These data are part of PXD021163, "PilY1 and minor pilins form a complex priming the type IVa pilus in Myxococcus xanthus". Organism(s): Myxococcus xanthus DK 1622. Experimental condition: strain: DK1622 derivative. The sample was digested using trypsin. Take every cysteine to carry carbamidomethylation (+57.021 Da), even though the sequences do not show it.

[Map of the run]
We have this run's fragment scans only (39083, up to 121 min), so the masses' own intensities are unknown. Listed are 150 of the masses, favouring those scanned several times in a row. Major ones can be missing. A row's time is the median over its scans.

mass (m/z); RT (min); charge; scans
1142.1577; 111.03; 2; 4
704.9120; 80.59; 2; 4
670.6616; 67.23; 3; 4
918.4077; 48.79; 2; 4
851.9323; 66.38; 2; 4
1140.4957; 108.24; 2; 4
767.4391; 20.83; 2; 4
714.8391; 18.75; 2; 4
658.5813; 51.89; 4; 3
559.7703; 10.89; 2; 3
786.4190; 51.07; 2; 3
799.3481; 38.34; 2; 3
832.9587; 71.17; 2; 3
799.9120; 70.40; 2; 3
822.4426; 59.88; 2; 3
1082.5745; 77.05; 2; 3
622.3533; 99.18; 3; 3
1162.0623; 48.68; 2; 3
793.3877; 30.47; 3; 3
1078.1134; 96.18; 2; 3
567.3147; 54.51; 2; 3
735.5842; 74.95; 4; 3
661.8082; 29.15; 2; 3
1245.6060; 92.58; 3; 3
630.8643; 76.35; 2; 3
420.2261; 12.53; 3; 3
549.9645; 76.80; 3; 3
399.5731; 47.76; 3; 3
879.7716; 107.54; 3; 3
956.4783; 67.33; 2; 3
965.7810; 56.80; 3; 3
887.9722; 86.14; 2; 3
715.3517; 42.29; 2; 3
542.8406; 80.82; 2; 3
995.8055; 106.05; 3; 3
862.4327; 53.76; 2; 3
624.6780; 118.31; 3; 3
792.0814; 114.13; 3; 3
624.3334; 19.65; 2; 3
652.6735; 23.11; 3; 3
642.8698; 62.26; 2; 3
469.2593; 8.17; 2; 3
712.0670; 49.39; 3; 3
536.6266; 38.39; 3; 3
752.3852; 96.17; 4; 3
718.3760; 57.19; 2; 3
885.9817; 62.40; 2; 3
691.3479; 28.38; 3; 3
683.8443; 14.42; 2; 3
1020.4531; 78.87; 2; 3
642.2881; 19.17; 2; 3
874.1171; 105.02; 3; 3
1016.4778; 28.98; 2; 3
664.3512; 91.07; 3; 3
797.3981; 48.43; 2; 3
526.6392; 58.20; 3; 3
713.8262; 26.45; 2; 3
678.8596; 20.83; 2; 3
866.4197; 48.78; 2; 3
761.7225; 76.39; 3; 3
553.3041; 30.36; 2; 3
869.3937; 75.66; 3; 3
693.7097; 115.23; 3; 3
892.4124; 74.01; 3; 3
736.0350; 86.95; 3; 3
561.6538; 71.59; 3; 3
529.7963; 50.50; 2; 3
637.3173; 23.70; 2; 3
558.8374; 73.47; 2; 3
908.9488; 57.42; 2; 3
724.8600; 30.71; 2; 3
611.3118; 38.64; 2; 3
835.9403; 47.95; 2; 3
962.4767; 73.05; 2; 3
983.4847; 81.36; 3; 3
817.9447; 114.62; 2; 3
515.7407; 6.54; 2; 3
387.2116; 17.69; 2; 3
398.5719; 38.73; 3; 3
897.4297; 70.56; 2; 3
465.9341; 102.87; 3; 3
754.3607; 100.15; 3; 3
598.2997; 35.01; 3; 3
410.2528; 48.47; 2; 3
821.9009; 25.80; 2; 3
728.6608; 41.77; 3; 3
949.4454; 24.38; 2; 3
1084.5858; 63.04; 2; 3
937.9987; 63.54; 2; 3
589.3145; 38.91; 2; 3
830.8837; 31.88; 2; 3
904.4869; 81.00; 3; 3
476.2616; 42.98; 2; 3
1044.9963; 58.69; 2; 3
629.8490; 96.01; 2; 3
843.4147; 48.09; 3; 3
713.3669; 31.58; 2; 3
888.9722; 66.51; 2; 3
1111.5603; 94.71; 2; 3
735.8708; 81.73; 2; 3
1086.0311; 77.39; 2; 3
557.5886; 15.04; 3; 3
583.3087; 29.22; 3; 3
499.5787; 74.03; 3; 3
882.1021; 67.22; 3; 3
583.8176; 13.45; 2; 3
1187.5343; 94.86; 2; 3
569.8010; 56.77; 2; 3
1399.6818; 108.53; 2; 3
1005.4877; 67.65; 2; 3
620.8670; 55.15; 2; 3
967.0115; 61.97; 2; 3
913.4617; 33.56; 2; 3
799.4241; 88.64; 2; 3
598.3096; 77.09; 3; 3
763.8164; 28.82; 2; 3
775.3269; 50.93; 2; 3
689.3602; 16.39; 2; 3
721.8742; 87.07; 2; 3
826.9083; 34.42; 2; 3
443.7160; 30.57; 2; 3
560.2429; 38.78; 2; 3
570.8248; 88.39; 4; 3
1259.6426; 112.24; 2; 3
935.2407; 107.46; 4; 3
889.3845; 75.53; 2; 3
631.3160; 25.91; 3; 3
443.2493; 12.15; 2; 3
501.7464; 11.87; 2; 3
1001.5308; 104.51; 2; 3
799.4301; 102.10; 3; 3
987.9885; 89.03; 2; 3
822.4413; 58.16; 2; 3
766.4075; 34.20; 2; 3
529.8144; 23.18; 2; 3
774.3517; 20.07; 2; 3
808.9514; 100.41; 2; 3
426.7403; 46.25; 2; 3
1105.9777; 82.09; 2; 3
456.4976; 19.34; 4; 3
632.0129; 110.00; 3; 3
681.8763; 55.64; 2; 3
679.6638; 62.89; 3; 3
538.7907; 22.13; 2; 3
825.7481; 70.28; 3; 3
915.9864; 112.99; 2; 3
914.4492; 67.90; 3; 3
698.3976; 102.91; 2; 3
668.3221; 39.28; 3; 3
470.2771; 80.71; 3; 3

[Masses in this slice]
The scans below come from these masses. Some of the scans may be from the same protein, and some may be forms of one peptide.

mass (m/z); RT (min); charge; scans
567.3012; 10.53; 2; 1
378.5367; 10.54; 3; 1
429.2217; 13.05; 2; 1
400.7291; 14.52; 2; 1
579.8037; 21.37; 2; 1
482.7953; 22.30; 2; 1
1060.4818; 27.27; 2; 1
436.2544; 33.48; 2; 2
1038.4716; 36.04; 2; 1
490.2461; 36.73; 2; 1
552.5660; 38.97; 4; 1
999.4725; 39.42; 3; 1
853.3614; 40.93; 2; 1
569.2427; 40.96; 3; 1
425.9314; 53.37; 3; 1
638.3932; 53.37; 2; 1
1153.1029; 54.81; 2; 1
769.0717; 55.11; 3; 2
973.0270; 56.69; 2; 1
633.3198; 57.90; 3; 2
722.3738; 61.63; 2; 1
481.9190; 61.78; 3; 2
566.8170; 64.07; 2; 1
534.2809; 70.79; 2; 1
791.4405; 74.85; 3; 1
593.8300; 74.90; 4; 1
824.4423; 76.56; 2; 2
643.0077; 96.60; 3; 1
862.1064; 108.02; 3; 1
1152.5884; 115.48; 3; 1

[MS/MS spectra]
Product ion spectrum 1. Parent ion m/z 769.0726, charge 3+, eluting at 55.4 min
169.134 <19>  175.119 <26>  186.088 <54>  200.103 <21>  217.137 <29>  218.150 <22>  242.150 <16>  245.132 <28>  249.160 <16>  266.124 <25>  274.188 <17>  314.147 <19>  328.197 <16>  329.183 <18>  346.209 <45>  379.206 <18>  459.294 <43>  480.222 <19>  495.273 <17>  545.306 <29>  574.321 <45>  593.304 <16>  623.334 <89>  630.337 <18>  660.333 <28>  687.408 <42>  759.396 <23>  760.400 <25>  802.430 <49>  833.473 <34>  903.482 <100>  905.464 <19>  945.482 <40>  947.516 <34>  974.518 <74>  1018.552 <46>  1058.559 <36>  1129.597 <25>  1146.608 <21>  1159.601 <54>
Labelled peaks:
y2	218.15
y3	346.21
y4	459.29
y5	574.32
y6	687.41
y7	802.43
y8	903.48
y9	974.52
y11	1159.60
b2	245.13
b4	495.27
b5	623.33
b7	833.47
b9	947.52
b10	1018.55
b11	1146.61
y3-H2O	328.20
y3-NH3	329.18
a2	217.14
int(QG)	186.09
int(AQ)	200.10
int(IQ)	242.15
int(HQ)	266.12
int(QGQ)	314.15
int(IHQ)	379.21
Best candidate: IMIHQPLGGAQGQATDIDIQAK [0.99]

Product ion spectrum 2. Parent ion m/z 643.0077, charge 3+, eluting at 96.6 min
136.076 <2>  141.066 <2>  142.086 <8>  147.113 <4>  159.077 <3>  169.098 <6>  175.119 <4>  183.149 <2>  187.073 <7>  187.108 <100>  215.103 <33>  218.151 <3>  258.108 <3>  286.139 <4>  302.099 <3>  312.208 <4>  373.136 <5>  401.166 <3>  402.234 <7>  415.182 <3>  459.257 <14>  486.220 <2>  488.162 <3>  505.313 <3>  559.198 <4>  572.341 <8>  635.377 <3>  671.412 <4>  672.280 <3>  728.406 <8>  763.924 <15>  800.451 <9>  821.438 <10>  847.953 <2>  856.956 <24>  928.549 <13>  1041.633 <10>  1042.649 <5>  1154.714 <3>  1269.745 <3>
Labelled peaks:
y1	147.11
y2	218.15
y4	402.23
y5	459.26
y6	572.34
y7	671.41
y8	800.45
y9	928.55
y10	1041.63
y11	1154.71
y12	1269.75
y12(2+)	635.38
y14(2+)	728.41
y15(2+)	763.92
y16(2+)	821.44
y17(2+)	856.96
b2	215.10
b3	286.14
b4	401.17
y17-H2O(2+)	847.95
a2	187.11
int(SA-H2O)	141.07
int(SA)	159.08
int(AD)	187.07
int(ADA)	258.11
int(GED)	302.10
int(DAGE)	373.14
int(GEDI)	415.18
Best candidate: DVADAGEDIIKEVLGPSAK [0.99]

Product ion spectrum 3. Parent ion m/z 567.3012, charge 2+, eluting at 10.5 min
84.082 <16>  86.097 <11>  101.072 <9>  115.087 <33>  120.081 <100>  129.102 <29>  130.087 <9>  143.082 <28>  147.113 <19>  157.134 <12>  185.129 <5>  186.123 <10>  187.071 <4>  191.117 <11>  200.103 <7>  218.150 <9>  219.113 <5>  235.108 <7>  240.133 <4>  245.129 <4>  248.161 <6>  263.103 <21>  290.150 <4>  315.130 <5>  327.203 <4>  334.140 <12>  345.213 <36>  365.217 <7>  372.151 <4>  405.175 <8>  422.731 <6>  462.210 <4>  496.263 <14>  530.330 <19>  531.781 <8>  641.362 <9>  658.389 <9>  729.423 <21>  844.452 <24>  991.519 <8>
Labelled peaks:
y1	147.11
y2	248.16
y3	345.21
y5	530.33
y6	658.39
y7	729.42
y7(2+)	365.22
y8	844.45
y8(2+)	422.73
y9	991.52
y9(2+)	496.26
y10(2+)	531.78
b2	143.08
b3	290.15
b4	405.18
y1-H2O	129.10
y1-NH3	130.09
y3-H2O	327.20
y6-NH3	641.36
a2	115.09
int(GK)	186.12
int(DA)	187.07
int(AF-CO)	191.12
int(AQ)	200.10
int(AF)	219.11
int(FD-CO)	235.11
int(FD)	263.10
int(DAQ)	315.13
int(AFD)	334.14
int(DAQG)	372.15
immonium K-NH3	84.08
immonium Q	101.07
immonium F	120.08
Best candidate: AAFDAQGKPTK [0.99]

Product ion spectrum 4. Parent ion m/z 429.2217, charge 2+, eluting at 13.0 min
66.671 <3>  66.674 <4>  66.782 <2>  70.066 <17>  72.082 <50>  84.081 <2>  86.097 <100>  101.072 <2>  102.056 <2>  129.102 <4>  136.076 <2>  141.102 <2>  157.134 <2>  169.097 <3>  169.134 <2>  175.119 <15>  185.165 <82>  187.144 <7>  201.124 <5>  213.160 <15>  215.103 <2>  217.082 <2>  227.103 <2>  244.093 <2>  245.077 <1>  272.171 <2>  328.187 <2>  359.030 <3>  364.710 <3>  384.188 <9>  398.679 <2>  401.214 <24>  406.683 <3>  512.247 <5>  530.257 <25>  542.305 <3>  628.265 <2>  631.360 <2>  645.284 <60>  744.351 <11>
Labelled peaks:
y1	175.12
y3	401.21
y4	530.26
y5	645.28
y6	744.35
b2	213.16
b3	328.19
y3-NH3	384.19
y4-H2O	512.25
a2	185.17
int(VD)	215.10
int(DE-CO)	217.08
int(EP)	227.10
int(DE)	245.08
immonium P	70.07
immonium V	72.08
immonium L/I	86.10
immonium E	102.06
Best candidate: LVDEPER [0.99]

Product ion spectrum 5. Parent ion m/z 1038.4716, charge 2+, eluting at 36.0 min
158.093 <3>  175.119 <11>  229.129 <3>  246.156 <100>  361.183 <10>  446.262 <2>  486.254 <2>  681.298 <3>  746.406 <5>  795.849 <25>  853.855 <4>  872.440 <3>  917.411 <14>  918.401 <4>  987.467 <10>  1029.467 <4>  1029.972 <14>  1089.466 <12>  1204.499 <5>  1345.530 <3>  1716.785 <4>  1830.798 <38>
Labelled peaks:
y1	175.12
y2	246.16
y3	361.18
y9	1089.47
y10	1204.50
y13(2+)	795.85
y15(2+)	917.41
b4	486.25
b7	872.44
b8	987.47
b15	1830.80
y1-NH3	158.09
y2-NH3	229.13
p-H2O(2+)	1029.47
p-NH3(2+)	1029.97
Best candidate: IEKDTERDYFMSAEDAR [0.90]

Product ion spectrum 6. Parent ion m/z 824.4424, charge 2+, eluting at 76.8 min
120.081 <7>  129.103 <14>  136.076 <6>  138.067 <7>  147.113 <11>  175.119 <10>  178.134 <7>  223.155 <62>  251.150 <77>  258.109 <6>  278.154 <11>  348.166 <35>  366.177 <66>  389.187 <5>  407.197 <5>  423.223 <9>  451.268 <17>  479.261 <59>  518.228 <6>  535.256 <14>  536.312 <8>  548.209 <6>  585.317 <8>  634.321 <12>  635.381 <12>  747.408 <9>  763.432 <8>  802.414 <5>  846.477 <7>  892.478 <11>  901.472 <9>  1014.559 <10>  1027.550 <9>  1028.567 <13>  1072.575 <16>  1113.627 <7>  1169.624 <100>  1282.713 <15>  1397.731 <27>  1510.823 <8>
Labelled peaks:
y1	147.11
y2	278.15
y3	407.20
y4	535.26
y5	634.32
y6	747.41
y7	846.48
y9	1072.58
y10	1169.62
y10(2+)	585.32
y11	1282.71
y12	1397.73
y13	1510.82
b2	251.15
b3	366.18
b4	479.26
b7	802.41
b8	901.47
b9	1014.56
b10	1113.63
y1-H2O	129.10
y3-H2O	389.19
y4-NH3	518.23
b3-H2O	348.17
a2	223.16
a4	451.27
int(QE)	258.11
int(DLPP)	423.22
int(PPEVL)	536.31
int(PPEVLV)	635.38
Best candidate: HLDLPPEVLVQEMK [0.99]

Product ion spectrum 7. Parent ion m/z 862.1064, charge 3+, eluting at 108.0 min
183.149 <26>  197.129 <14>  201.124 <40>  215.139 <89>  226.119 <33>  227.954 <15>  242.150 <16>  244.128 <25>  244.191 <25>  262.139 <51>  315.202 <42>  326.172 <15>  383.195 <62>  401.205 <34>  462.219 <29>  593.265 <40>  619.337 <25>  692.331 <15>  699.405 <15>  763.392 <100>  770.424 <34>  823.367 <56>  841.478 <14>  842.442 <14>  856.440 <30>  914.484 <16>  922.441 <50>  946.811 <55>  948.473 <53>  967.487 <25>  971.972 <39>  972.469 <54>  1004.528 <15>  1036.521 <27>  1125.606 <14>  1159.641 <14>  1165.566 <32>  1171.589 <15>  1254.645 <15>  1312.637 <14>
Labelled peaks:
y2	262.14
y4	462.22
y5	593.27
y6	692.33
y7	823.37
y8	922.44
y10	1165.57
y11	1312.64
y17(2+)	971.97
y21(2+)	1171.59
b4	401.21
b11	1125.61
y2-H2O	244.13
b3-H2O	326.17
b4-H2O	383.20
a2	215.14
p-NH3(3+)	856.44
y17(2+)+i	972.47
Best candidate: EITGLKPAVDTFFDKVMVMAEDK [0.99]

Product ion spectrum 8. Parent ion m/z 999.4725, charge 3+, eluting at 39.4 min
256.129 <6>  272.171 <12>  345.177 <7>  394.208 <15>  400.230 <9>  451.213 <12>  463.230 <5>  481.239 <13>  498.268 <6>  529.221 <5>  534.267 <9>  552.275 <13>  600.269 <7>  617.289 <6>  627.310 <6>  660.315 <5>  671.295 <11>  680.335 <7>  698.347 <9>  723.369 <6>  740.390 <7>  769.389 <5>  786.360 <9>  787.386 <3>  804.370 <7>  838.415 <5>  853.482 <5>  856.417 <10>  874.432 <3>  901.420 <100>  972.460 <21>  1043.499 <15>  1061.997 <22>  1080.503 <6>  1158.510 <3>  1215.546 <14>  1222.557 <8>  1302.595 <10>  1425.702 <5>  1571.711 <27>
Labelled peaks:
y2	272.17
y3	400.23
y5	660.32
y7	804.37
y8	901.42
y8(2+)	451.21
y9	972.46
y10	1043.50
y11	1158.51
y12	1215.55
y16	1571.71
y16(2+)	786.36
y22(2+)	1062.00
b4	345.18
b8	617.29
b10	787.39
b11	874.43
b17	1425.70
b3-H2O	256.13
b9-H2O	698.35
b10-H2O	769.39
b11-H2O	856.42
int(PPAQ)	394.21
int(PPAQS)	481.24
int(PPAQSA)	552.28
Best candidate: SSVAAGGSVASPPAQSAPATSGDAAPGSMEQPR [0.90]

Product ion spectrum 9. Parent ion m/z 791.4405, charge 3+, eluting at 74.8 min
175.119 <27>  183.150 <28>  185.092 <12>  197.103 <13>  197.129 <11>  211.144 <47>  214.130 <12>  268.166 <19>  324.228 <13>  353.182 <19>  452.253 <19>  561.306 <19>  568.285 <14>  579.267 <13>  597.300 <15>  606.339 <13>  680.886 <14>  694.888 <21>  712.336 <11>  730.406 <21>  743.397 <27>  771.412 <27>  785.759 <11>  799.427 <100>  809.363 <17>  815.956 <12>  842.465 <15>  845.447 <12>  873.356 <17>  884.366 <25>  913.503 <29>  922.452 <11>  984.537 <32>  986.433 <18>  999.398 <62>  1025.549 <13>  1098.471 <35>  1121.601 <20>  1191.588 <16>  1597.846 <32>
Labelled peaks:
y1	175.12
y5	606.34
y6	743.40
y7	842.47
y8	913.50
y9	984.54
y10	1121.60
y10(2+)	561.31
b2	214.13
b6	568.29
b13(2+)	694.89
b14(2+)	730.41
b2-NH3	197.10
p-NH3(3+)	785.76
Best candidate: GRPAADILKDTLHAAVHGINFR [0.90]

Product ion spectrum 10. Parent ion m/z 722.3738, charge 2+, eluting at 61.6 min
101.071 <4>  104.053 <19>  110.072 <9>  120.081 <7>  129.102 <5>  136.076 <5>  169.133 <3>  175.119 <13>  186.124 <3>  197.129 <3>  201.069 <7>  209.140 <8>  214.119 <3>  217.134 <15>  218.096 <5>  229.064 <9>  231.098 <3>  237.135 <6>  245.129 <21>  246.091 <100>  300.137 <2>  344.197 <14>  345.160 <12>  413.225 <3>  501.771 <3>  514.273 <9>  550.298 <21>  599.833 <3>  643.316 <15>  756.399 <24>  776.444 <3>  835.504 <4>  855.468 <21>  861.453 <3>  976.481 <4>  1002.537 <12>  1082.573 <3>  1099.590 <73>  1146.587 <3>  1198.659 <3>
Labelled peaks:
y1	175.12
y3	413.23
y4	514.27
y5	643.32
y6	756.40
y7	855.47
y8	1002.54
y8(2+)	501.77
y9	1099.59
y9(2+)	550.30
y10	1198.66
y10(2+)	599.83
b2	246.09
b3	345.16
b2-NH3	229.06
a2	218.10
int(VP-CO)	169.13
int(NV-CO)	186.12
int(VP)	197.13
int(NV)	214.12
int(PF-CO)	217.13
int(ET)	231.10
int(PF)	245.13
int(VPF)	344.20
immonium M	104.05
immonium H	110.07
immonium F	120.08
Best candidate: MNVPFVIETTHR [0.99]

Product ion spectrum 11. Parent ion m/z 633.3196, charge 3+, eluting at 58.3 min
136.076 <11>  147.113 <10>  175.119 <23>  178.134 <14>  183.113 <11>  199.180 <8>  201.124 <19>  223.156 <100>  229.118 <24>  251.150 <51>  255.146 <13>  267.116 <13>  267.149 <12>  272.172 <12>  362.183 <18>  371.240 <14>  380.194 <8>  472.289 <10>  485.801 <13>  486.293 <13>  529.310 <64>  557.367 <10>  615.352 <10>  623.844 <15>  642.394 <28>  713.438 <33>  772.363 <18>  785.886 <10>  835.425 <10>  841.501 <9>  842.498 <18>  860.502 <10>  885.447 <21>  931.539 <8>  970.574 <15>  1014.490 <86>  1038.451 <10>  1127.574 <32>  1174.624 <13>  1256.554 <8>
Labelled peaks: no ion series assigned
Best candidate: no peptide assigned

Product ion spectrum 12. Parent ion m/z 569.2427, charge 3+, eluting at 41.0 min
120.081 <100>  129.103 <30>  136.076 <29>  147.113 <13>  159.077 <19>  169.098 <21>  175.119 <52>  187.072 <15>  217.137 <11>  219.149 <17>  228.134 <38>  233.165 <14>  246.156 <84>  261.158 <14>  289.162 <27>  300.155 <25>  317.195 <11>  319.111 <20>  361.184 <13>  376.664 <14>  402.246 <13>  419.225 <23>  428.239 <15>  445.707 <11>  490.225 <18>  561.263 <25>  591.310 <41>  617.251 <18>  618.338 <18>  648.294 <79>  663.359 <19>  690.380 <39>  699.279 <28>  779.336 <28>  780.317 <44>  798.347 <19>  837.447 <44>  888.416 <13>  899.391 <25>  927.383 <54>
Compared with scan 5, this peptide measures about 370.22 Da lighter. Shared peaks include that scan's y1, y2 and y3. Moved by the same mass: scan 5's b8 to 617.25 (b5 here).
Labelled peaks:
y1	175.12
y2	246.16
y3	361.18
y4	490.23
y5	561.26
y6	648.29
y7	779.34
b5	617.25
b6	780.32
b7	927.38
a7	899.39
int(SA)	159.08
int(DA)	187.07
immonium F	120.08
immonium Y	136.08
Best candidate: DTERDYFMSAEDAR [0.99]

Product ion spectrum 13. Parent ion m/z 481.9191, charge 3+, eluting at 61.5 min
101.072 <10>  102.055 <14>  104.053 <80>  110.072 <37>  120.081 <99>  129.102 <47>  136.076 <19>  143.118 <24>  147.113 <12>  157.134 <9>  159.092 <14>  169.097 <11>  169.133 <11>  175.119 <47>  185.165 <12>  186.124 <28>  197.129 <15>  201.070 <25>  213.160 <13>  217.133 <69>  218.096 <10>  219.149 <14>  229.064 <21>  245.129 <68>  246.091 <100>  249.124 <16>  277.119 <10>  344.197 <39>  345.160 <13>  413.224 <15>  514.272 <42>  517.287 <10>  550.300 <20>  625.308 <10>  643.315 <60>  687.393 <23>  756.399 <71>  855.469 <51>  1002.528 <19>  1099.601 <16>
Same neutral mass as scan 10, at another charge and at about the same time. Shared peaks include that scan's y3, y4, y5, y6, y7, y8, y9 and y9(2+).
Labelled peaks:
y1	175.12
y3	413.22
y4	514.27
y5	643.32
y6	756.40
y7	855.47
y8	1002.53
y9	1099.60
y9(2+)	550.30
b2	246.09
b3	345.16
y4-NH3(2+)	249.12
y5-H2O	625.31
b2-NH3	229.06
a2	218.10
int(VP-CO)	169.13
int(VI-CO)	185.17
int(VP)	197.13
int(VI)	213.16
int(PF-CO)	217.13
int(PF)	245.13
int(VPF)	344.20
immonium E	102.06
immonium M	104.05
immonium H	110.07
immonium F	120.08
Best candidate: MNVPFVIETTHR [0.99]

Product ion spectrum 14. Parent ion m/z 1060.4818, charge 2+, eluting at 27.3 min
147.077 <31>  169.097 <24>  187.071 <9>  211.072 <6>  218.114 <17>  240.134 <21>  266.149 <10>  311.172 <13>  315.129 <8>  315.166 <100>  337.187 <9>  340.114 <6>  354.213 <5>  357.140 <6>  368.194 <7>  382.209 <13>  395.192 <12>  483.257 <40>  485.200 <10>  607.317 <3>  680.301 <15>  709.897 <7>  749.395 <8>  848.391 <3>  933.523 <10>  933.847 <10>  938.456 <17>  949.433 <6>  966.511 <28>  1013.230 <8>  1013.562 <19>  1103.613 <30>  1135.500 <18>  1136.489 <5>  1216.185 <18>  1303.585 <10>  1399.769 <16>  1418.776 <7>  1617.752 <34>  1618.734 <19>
Labelled peaks:
y1	147.08
y2	218.11
y3	315.17
y5	483.26
y10	938.46
y18	1617.75
b2	187.07
b3	315.13
y4-H2O	368.19
b5-H2O	485.20
int(PA)	169.10
int(APA)	240.13
int(PPA)	266.15
int(PAPA)	337.19
int(PPAE)	395.19
Best candidate: GEQSTPPAEGGGNPATGEPAPAQ [0.90]

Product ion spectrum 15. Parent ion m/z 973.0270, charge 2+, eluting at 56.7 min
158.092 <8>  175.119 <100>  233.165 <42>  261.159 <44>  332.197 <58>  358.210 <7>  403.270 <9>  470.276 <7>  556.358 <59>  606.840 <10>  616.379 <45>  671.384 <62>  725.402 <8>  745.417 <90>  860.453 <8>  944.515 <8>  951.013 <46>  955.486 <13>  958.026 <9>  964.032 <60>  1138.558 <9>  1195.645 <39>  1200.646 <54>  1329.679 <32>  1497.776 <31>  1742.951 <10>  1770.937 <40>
Labelled peaks:
y1	175.12
y5	616.38
y6	745.42
y7	860.45
y10(2+)	606.84
b2	261.16
b3	332.20
b11	1200.65
b12	1329.68
b16	1770.94
y1-NH3	158.09
y3-NH3	358.21
y10-NH3	1195.65
y13-NH3	1497.78
a2	233.17
a16	1742.95
p-H2O(2+)	964.03
Best candidate: FIAVSNTPVRDEQLSLR [0.90]

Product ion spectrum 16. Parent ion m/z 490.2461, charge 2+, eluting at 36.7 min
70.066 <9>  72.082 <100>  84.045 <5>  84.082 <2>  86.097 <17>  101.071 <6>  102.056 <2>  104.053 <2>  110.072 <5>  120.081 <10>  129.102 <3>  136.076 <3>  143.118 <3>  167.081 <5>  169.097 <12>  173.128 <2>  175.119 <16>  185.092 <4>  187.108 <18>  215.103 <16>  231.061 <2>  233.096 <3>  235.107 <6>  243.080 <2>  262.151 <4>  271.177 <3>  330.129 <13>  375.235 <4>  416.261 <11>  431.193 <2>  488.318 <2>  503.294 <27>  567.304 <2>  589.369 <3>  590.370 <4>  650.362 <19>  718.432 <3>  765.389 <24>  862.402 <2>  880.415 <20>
Labelled peaks:
y1	175.12
y4	416.26
y5	503.29
y6	650.36
y7	765.39
y8	880.42
b2	215.10
b3	330.13
y2-NH3	271.18
y8-H2O	862.40
a2	187.11
int(DD)	231.06
int(FS)	235.11
immonium V	72.08
immonium L/I	86.10
immonium F	120.08
Best candidate: VDDFSGALR [0.99]

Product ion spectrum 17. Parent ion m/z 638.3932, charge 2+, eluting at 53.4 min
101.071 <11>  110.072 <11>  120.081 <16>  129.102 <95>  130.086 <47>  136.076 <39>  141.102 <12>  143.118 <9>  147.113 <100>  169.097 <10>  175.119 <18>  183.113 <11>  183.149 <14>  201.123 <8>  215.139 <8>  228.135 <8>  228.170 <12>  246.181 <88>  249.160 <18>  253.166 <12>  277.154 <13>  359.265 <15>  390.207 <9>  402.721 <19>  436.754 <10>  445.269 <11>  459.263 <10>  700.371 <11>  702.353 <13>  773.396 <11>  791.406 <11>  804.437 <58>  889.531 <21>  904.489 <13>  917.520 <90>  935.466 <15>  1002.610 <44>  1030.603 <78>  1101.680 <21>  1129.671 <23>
Labelled peaks:
y1	147.11
y2	246.18
y3	359.27
b7	804.44
b7(2+)	402.72
b8	917.52
b8(2+)	459.26
b9	1030.60
b10	1129.67
y1-H2O	129.10
y1-NH3	130.09
y2-H2O	228.17
b2-NH3	253.17
a8	889.53
a9	1002.61
a10	1101.68
int(IN)	228.14
int(YI-CO)	249.16
int(YI)	277.15
immonium Y	136.08
Best candidate: LRSYINGLIVK [0.90]

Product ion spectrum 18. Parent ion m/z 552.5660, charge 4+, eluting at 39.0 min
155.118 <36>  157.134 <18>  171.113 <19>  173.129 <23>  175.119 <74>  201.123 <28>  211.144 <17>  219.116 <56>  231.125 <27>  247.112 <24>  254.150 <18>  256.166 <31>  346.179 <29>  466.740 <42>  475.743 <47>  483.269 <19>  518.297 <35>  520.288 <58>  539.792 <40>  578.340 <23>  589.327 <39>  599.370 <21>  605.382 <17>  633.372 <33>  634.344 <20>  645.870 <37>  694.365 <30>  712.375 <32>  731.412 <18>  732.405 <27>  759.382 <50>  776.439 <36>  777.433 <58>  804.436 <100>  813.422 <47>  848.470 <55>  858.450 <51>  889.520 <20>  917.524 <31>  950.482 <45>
Labelled peaks:
y1	175.12
y4	518.30
y6	712.38
y7	813.42
y8	950.48
y8(2+)	475.74
y9(2+)	539.79
y10(2+)	589.33
y11(2+)	645.87
b4	520.29
b5	633.37
b7	804.44
b8	917.52
y6-H2O	694.37
y8-H2O(2+)	466.74
a5	605.38
a7	776.44
int(GL)	171.11
Best candidate: LRSYINGLIVKHTGHTIER [0.99]

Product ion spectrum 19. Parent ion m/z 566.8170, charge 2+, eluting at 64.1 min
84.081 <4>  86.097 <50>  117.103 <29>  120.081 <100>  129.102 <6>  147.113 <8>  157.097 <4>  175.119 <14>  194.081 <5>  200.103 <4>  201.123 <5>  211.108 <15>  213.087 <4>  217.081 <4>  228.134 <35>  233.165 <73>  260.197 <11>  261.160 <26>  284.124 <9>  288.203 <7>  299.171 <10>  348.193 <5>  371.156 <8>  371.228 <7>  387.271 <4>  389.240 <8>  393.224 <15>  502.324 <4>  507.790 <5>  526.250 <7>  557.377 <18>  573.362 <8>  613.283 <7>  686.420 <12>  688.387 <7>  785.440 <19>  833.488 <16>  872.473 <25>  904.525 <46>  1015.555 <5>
Labelled peaks:
y1	147.11
y2	260.20
y3	389.24
y4	502.32
y5	573.36
y6	688.39
y7	785.44
y7(2+)	393.22
y8	872.47
b2	261.16
b3	348.19
y1-H2O	129.10
y3-H2O	371.23
a2	233.17
int(LS)	201.12
int(PD)	213.09
int(PDA)	284.12
int(SPDA)	371.16
int(PDAIE)	526.25
immonium K-NH3	84.08
immonium L/I	86.10
immonium F	120.08
Best candidate: FLSPDAIELK [0.99]
Apparently also in the isolation window: VQAFEGIVIR (2+, m/z 566.33): y1 175.12, b2 228.13, y2 288.20, b3 299.17, y3 387.27, y5 557.38, y6 686.42, y7 833.49, y8 904.53

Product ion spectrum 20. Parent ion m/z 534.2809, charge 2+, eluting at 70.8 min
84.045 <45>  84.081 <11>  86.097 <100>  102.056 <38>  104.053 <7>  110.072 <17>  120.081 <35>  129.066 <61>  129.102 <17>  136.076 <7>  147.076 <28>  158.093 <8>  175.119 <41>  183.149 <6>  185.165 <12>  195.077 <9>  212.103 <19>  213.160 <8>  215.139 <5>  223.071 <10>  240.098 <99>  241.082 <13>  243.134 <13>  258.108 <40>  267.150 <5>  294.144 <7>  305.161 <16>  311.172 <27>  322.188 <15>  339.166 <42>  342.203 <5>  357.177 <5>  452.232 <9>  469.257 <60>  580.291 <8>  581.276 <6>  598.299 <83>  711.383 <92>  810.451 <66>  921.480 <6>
Labelled peaks:
y1	175.12
y2	322.19
y3	469.26
y4	598.30
y5	711.38
y6	810.45
b2	258.11
b3	357.18
y1-NH3	158.09
y2-NH3	305.16
y3-NH3	452.23
y4-H2O	580.29
y4-NH3	581.28
y7-NH3	921.48
b2-H2O	240.10
b2-NH3	241.08
b3-H2O	339.17
a1	102.06
int(VL-CO)	185.17
int(VL)	213.16
int(LE-CO)	215.14
int(LE)	243.13
int(VLE)	342.20
immonium E-H2O	84.05
immonium L/I	86.10
immonium F	120.08
Best candidate: EQVLEFFR [0.99]

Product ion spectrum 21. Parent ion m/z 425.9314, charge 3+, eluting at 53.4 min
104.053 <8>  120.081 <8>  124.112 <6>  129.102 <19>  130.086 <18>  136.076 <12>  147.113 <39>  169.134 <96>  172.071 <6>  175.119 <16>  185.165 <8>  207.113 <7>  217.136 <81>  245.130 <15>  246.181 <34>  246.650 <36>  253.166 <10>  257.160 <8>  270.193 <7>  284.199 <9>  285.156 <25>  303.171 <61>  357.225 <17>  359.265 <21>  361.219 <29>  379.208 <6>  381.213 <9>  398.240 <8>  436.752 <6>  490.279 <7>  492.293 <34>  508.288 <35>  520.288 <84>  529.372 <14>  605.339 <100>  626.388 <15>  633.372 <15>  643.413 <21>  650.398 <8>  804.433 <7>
The same neutral mass as scan 17, at another charge and at about the same time. Shared peaks include scan 17's b7, y1, y2 and y3.
Labelled peaks:
y1	147.11
y2	246.18
y3	359.27
y5	529.37
y6	643.41
b2	270.19
b3	357.23
b4	520.29
b5	633.37
b7	804.43
y1-H2O	129.10
y1-NH3	130.09
y6-NH3	626.39
b2-NH3	253.17
a4	492.29
int(GLI)	284.20
int(ING)	285.16
int(INGL)	398.24
immonium Y	136.08
Best candidate: LRSYINGLIVK [0.99]

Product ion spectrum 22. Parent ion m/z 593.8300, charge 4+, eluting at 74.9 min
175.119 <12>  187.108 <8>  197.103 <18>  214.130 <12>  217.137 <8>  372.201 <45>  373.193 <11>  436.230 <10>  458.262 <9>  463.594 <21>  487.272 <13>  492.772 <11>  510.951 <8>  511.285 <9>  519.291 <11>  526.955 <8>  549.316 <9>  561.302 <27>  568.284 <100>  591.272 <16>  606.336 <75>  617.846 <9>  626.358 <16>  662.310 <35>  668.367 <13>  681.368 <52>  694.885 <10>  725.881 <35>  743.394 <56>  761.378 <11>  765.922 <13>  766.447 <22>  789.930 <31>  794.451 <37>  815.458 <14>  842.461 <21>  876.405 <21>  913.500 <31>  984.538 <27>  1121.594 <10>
Same neutral mass as scan 9, at another charge and at about the same time. The peaks in common include scan 9's y1, y5, y6, y7, y8, y9, y10 and y10(2+).
Labelled peaks:
y1	175.12
y3	436.23
y4	549.32
y5	606.34
y6	743.39
y6(2+)	372.20
y7	842.46
y8	913.50
y9	984.54
y9(2+)	492.77
y10	1121.59
y10(2+)	561.30
y11(2+)	617.85
y12(2+)	668.37
y13(2+)	725.88
y14(2+)	789.93
y14(3+)	526.96
b2	214.13
b6	568.28
b7	681.37
b8	794.45
b10(2+)	519.29
b12(2+)	626.36
b13(2+)	694.89
b13(3+)	463.59
b14(3+)	487.27
b15(2+)	765.92
b15(3+)	510.95
b16(2+)	815.46
b2-NH3	197.10
int(LKDT)	458.26
b15(3+)+i	511.29
Best candidate: GRPAADILKDTLHAAVHGINFR [0.99]
Apparently also in the isolation window: MIQMTSVLDVADNSGAK (3+, m/z 593.96): b3 373.19, y6 591.27, y7 662.31, y8 761.38, y9 876.41

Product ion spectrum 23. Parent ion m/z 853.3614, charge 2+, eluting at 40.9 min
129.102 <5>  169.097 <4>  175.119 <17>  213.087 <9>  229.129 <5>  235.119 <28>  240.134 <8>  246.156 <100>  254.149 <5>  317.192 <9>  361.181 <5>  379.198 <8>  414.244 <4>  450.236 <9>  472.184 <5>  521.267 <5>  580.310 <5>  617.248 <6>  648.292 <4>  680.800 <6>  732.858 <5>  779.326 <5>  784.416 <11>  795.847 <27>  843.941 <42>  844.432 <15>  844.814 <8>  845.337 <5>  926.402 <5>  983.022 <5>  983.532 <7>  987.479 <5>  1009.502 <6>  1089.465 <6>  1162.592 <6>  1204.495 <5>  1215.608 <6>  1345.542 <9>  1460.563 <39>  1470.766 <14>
The same neutral mass as scan 12, at another charge and at about the same time. Shared peaks include that scan's b5, y1, y2, y3, y6 and y7.
Labelled peaks:
y1	175.12
y2	246.16
y3	361.18
y6	648.29
y7	779.33
y8	926.40
y9	1089.47
y10	1204.50
y11(2+)	680.80
y13(2+)	795.85
b5	617.25
b11	1345.54
b12	1460.56
y2-NH3	229.13
Best candidate: DTERDYFMSAEDAR [0.99]

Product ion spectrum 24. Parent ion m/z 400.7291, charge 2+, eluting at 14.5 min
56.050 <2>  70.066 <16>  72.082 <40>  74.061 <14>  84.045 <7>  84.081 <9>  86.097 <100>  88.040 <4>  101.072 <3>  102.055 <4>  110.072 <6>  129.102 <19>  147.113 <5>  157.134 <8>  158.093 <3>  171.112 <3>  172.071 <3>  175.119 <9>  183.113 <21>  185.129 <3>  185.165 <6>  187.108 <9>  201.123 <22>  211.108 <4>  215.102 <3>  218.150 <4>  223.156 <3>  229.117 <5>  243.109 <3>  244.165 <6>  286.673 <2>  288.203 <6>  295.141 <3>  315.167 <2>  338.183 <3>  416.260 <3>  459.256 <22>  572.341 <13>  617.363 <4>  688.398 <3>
Against scan 2, this peptide measures about 1126.56 Da lighter. The peaks in common include scan 2's y1, y2, y5 and y6.
Labelled peaks:
y1	147.11
y2	218.15
y5	459.26
y6	572.34
y6(2+)	286.67
b2	229.12
y1-H2O	129.10
b2-H2O	211.11
a1	102.06
a2	201.12
int(LG)	171.11
immonium P	70.07
immonium V	72.08
immonium E-H2O	84.05
immonium K-NH3	84.08
immonium L/I	86.10
Best candidate: EVLGPSAK [0.95]

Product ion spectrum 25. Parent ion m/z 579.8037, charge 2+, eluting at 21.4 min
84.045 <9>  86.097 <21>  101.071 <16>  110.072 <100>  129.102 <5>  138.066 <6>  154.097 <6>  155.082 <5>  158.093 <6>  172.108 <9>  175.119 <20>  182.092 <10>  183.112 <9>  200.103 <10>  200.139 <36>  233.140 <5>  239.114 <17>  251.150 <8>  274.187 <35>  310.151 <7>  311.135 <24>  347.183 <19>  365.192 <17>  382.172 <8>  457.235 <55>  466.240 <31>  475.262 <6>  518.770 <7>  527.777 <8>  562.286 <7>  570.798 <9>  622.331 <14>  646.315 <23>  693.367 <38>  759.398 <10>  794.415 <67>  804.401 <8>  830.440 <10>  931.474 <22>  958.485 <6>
Labelled peaks:
y1	175.12
y4	475.26
y5	622.33
y6	693.37
y7	794.42
y8	931.47
b3	365.19
b4	466.24
y1-NH3	158.09
a2	200.14
p-H2O(2+)	570.80
int(QA-CO)	172.11
int(QA)	200.10
int(HT)	239.11
int(LH)	251.15
int(HTA)	310.15
immonium Q-NH3	84.05
immonium L/I	86.10
immonium Q	101.07
immonium H	110.07
Best candidate: NLHTAFTQAR [0.99]

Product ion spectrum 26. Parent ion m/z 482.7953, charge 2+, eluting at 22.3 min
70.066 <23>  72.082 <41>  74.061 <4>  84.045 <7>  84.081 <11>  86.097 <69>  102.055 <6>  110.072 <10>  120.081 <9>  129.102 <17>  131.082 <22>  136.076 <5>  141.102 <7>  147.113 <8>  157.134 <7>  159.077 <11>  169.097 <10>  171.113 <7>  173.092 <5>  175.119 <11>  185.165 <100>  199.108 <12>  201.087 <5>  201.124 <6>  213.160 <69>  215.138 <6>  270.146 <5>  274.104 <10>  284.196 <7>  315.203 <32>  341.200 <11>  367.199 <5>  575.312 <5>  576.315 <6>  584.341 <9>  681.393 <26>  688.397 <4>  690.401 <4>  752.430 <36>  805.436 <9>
Labelled peaks:
y1	147.11
y3	315.20
y6	584.34
y7	681.39
y7(2+)	341.20
y8	752.43
b2	213.16
b3	284.20
y1-H2O	129.10
y2-NH3	201.12
a2	185.17
int(AP-CO)	141.10
int(AP)	169.10
int(PT-CO)	171.11
int(PT)	199.11
int(APT)	270.15
int(APTP)	367.20
immonium P	70.07
immonium V	72.08
immonium T	74.06
immonium K-NH3	84.08
immonium L/I	86.10
Best candidate: VIAPTPAPAK [0.99]

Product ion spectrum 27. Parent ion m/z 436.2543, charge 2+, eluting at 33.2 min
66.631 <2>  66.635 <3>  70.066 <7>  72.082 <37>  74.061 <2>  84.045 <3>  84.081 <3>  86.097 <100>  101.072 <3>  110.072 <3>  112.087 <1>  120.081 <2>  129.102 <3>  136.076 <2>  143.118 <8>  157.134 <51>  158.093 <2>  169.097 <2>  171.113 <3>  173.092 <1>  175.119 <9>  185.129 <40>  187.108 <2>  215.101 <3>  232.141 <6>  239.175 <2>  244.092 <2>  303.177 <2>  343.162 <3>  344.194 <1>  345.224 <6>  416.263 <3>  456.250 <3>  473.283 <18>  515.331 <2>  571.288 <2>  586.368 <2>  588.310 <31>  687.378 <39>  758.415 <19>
Labelled peaks:
y1	175.12
y2	232.14
y3	345.22
y4	473.28
y5	588.31
y6	687.38
y6(2+)	344.19
y7	758.42
b2	185.13
y1-NH3	158.09
y5-NH3	571.29
a2	157.13
int(AV-CO)	143.12
int(AV)	171.11
int(VD-CO)	187.11
int(VD)	215.10
int(DQ)	244.09
int(VDQ)	343.16
immonium V	72.08
immonium Q-NH3	84.05
immonium L/I	86.10
immonium Q	101.07
immonium R-NH3	112.09
Best candidate: LAVDQLGR [0.99]

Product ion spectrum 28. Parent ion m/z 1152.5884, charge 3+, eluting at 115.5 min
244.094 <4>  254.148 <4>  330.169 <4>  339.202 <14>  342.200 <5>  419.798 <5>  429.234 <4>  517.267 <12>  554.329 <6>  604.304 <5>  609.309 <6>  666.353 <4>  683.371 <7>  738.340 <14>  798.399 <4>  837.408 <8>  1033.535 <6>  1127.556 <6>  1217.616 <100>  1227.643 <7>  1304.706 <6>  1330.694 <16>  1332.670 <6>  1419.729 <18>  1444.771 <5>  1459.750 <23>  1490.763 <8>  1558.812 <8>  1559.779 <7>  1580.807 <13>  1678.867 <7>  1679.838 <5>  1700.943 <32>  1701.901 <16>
Labelled peaks:
y6	738.34
y7	837.41
y9	1033.54
y9(2+)	517.27
y11	1217.62
y11(2+)	609.31
y12	1330.69
y13	1459.75
y14	1558.81
b6	554.33
b7	683.37
b8	798.40
b11	1127.56
int(DQ)	244.09
int(LVE)	342.20
int(ESLV)	429.23
Best candidate: AGAQLLEDESLVDQVTN[+0.9840]LVELPSPVVGTFEER [0.40] or AGAQLLEDESLVDQVTNLVELPSPVVGTFEER picked at isotope +1 [0.35] or AGAQLLEDESLVDQ[+0.9840]VTNLVELPSPVVGTFEER [0.10]
A deamidated peptide is hard to tell from a heavier isotope of the unmodified one.

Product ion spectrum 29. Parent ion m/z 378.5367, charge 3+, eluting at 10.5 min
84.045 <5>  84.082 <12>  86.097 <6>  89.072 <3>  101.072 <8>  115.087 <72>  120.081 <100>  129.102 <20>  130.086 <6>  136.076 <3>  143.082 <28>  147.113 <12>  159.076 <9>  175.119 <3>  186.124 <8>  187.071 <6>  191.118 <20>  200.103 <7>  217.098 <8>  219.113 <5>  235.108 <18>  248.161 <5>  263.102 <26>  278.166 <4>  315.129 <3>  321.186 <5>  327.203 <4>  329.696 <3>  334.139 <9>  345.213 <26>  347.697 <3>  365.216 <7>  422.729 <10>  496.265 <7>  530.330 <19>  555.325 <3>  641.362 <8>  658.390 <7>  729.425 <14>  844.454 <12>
Same neutral mass as scan 3, at another charge and at about the same time. Shared peaks include that scan's y3, y5, y6, y7, y7(2+), y8, y8(2+) and y9(2+).
Labelled peaks:
y1	147.11
y2	248.16
y3	345.21
y5	530.33
y6	658.39
y6(2+)	329.70
y7	729.43
y7(2+)	365.22
y8	844.45
y8(2+)	422.73
y9(2+)	496.27
b2	143.08
y1-H2O	129.10
y1-NH3	130.09
y3-H2O	327.20
y6-NH3	641.36
y6-NH3(2+)	321.19
a2	115.09
int(DA-CO)	159.08
int(GK)	186.12
int(DA)	187.07
int(AF-CO)	191.12
int(AQ)	200.10
int(AF)	219.11
int(FD-CO)	235.11
int(FD)	263.10
int(DAQ)	315.13
int(AFD)	334.14
immonium Q-NH3	84.05
immonium K-NH3	84.08
immonium Q	101.07
immonium F	120.08
Best candidate: AAFDAQGKPTK [0.99]

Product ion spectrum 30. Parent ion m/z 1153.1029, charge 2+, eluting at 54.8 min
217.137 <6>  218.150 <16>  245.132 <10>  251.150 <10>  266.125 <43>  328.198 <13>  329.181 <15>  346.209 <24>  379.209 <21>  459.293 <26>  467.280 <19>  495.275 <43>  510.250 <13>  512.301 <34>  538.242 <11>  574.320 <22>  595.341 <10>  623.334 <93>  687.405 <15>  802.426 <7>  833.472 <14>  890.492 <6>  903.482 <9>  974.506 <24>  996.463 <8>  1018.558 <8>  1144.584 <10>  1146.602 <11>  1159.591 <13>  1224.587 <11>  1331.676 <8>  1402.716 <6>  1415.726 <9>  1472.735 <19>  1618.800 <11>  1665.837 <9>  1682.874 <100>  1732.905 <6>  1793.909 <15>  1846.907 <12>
The same neutral mass as scan 1, in a different charge state. The peaks in common include that scan's y3, y4, y5, y6, y7, y8, y9 and y11.
Labelled peaks:
y2	218.15
y3	346.21
y4	459.29
y5	574.32
y6	687.41
y7	802.43
y8	903.48
y9	974.51
y11	1159.59
y14	1415.73
y15	1472.74
y17	1682.87
b2	245.13
b4	495.28
b5	623.33
b7	833.47
b8	890.49
b10	1018.56
b11	1146.60
b13	1331.68
b14	1402.72
b16	1618.80
b18	1846.91
y3-H2O	328.20
y3-NH3	329.18
y17-NH3	1665.84
y18-NH3	1793.91
a2	217.14
a4	467.28
a5	595.34
p-NH3(2+)	1144.58
int(IH)	251.15
int(HQ)	266.13
int(IHQ)	379.21
int(MIHQ)	510.25
Best candidate: IMIHQPLGGAQGQATDIDIQAK [0.99]

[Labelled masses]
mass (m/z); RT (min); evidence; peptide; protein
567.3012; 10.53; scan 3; AAFDAQGKPTK; glyS
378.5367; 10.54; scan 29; AAFDAQGKPTK; glyS
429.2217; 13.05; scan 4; LVDEPER; glyS
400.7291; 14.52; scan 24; EVLGPSAK; glyS
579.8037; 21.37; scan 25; NLHTAFTQAR; glyS
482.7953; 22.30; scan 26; VIAPTPAPAK; clpP2
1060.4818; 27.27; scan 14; GEQSTPPAEGGGNPATGEPAPAQ; secG
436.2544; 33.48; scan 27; LAVDQLGR; glyS
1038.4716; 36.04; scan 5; IEKDTERDYFMSAEDAR; clpP2
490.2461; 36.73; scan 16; VDDFSGALR; glyS
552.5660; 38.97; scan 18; LRSYINGLIVKHTGHTIER; clpP2
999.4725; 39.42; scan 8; SSVAAGGSVASPPAQSAPATSGDAAPGSMEQPR; secG
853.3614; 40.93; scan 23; DTERDYFMSAEDAR; clpP2
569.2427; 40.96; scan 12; DTERDYFMSAEDAR; clpP2
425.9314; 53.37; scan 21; LRSYINGLIVK; clpP2
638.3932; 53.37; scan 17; LRSYINGLIVK; clpP2
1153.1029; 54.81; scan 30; IMIHQPLGGAQGQATDIDIQAK; clpP2
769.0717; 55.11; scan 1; IMIHQPLGGAQGQATDIDIQAK; clpP2
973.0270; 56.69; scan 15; FIAVSNTPVRDEQLSLR; glyS
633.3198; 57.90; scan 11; not assigned; -
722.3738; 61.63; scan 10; MNVPFVIETTHR; clpP2
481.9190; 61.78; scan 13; MNVPFVIETTHR; clpP2
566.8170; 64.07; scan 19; FLSPDAIELK; glyS
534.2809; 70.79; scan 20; EQVLEFFR; glyS
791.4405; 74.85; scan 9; GRPAADILKDTLHAAVHGINFR; glyS
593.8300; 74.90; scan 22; GRPAADILKDTLHAAVHGINFR; glyS
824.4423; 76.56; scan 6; HLDLPPEVLVQEMK; glyS
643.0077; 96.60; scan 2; DVADAGEDIIKEVLGPSAK; glyS
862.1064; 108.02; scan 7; EITGLKPAVDTFFDKVMVMAEDK; glyS
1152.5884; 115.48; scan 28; AGAQLLEDESLVDQVTN[+0.9840]LVELPSPVVGTFEER (uncertain); glyS

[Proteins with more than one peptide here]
- Scans 1, 5, 10, 12, 13, 17, 18, 21, 23, 26 and 30: 7 peptides of ATP-dependent Clp protease proteolytic subunit 2 (clpP2, O30612). These scans cover residues 1-12, 119-140, 145-180 and 194-203 of its 203 residues.
- Scans 2, 3, 4, 6, 7, 9, 15, 16, 19, 20, 22, 24, 25, 27, 28 and 29: 14 peptides of Glycine--tRNA ligase beta subunit (glyS, Q1D7R9). These scans cover residues 59-88, 99-106, 123-144, 190-199, 235-280, 299-315, 529-536, 613-629 and 638-669 of its 703 residues.
- Scans 8 and 14: 2 peptides of Protein-export membrane protein SecG (secG, Q1D8I8). These scans cover residues 77-132 of its 132 residues.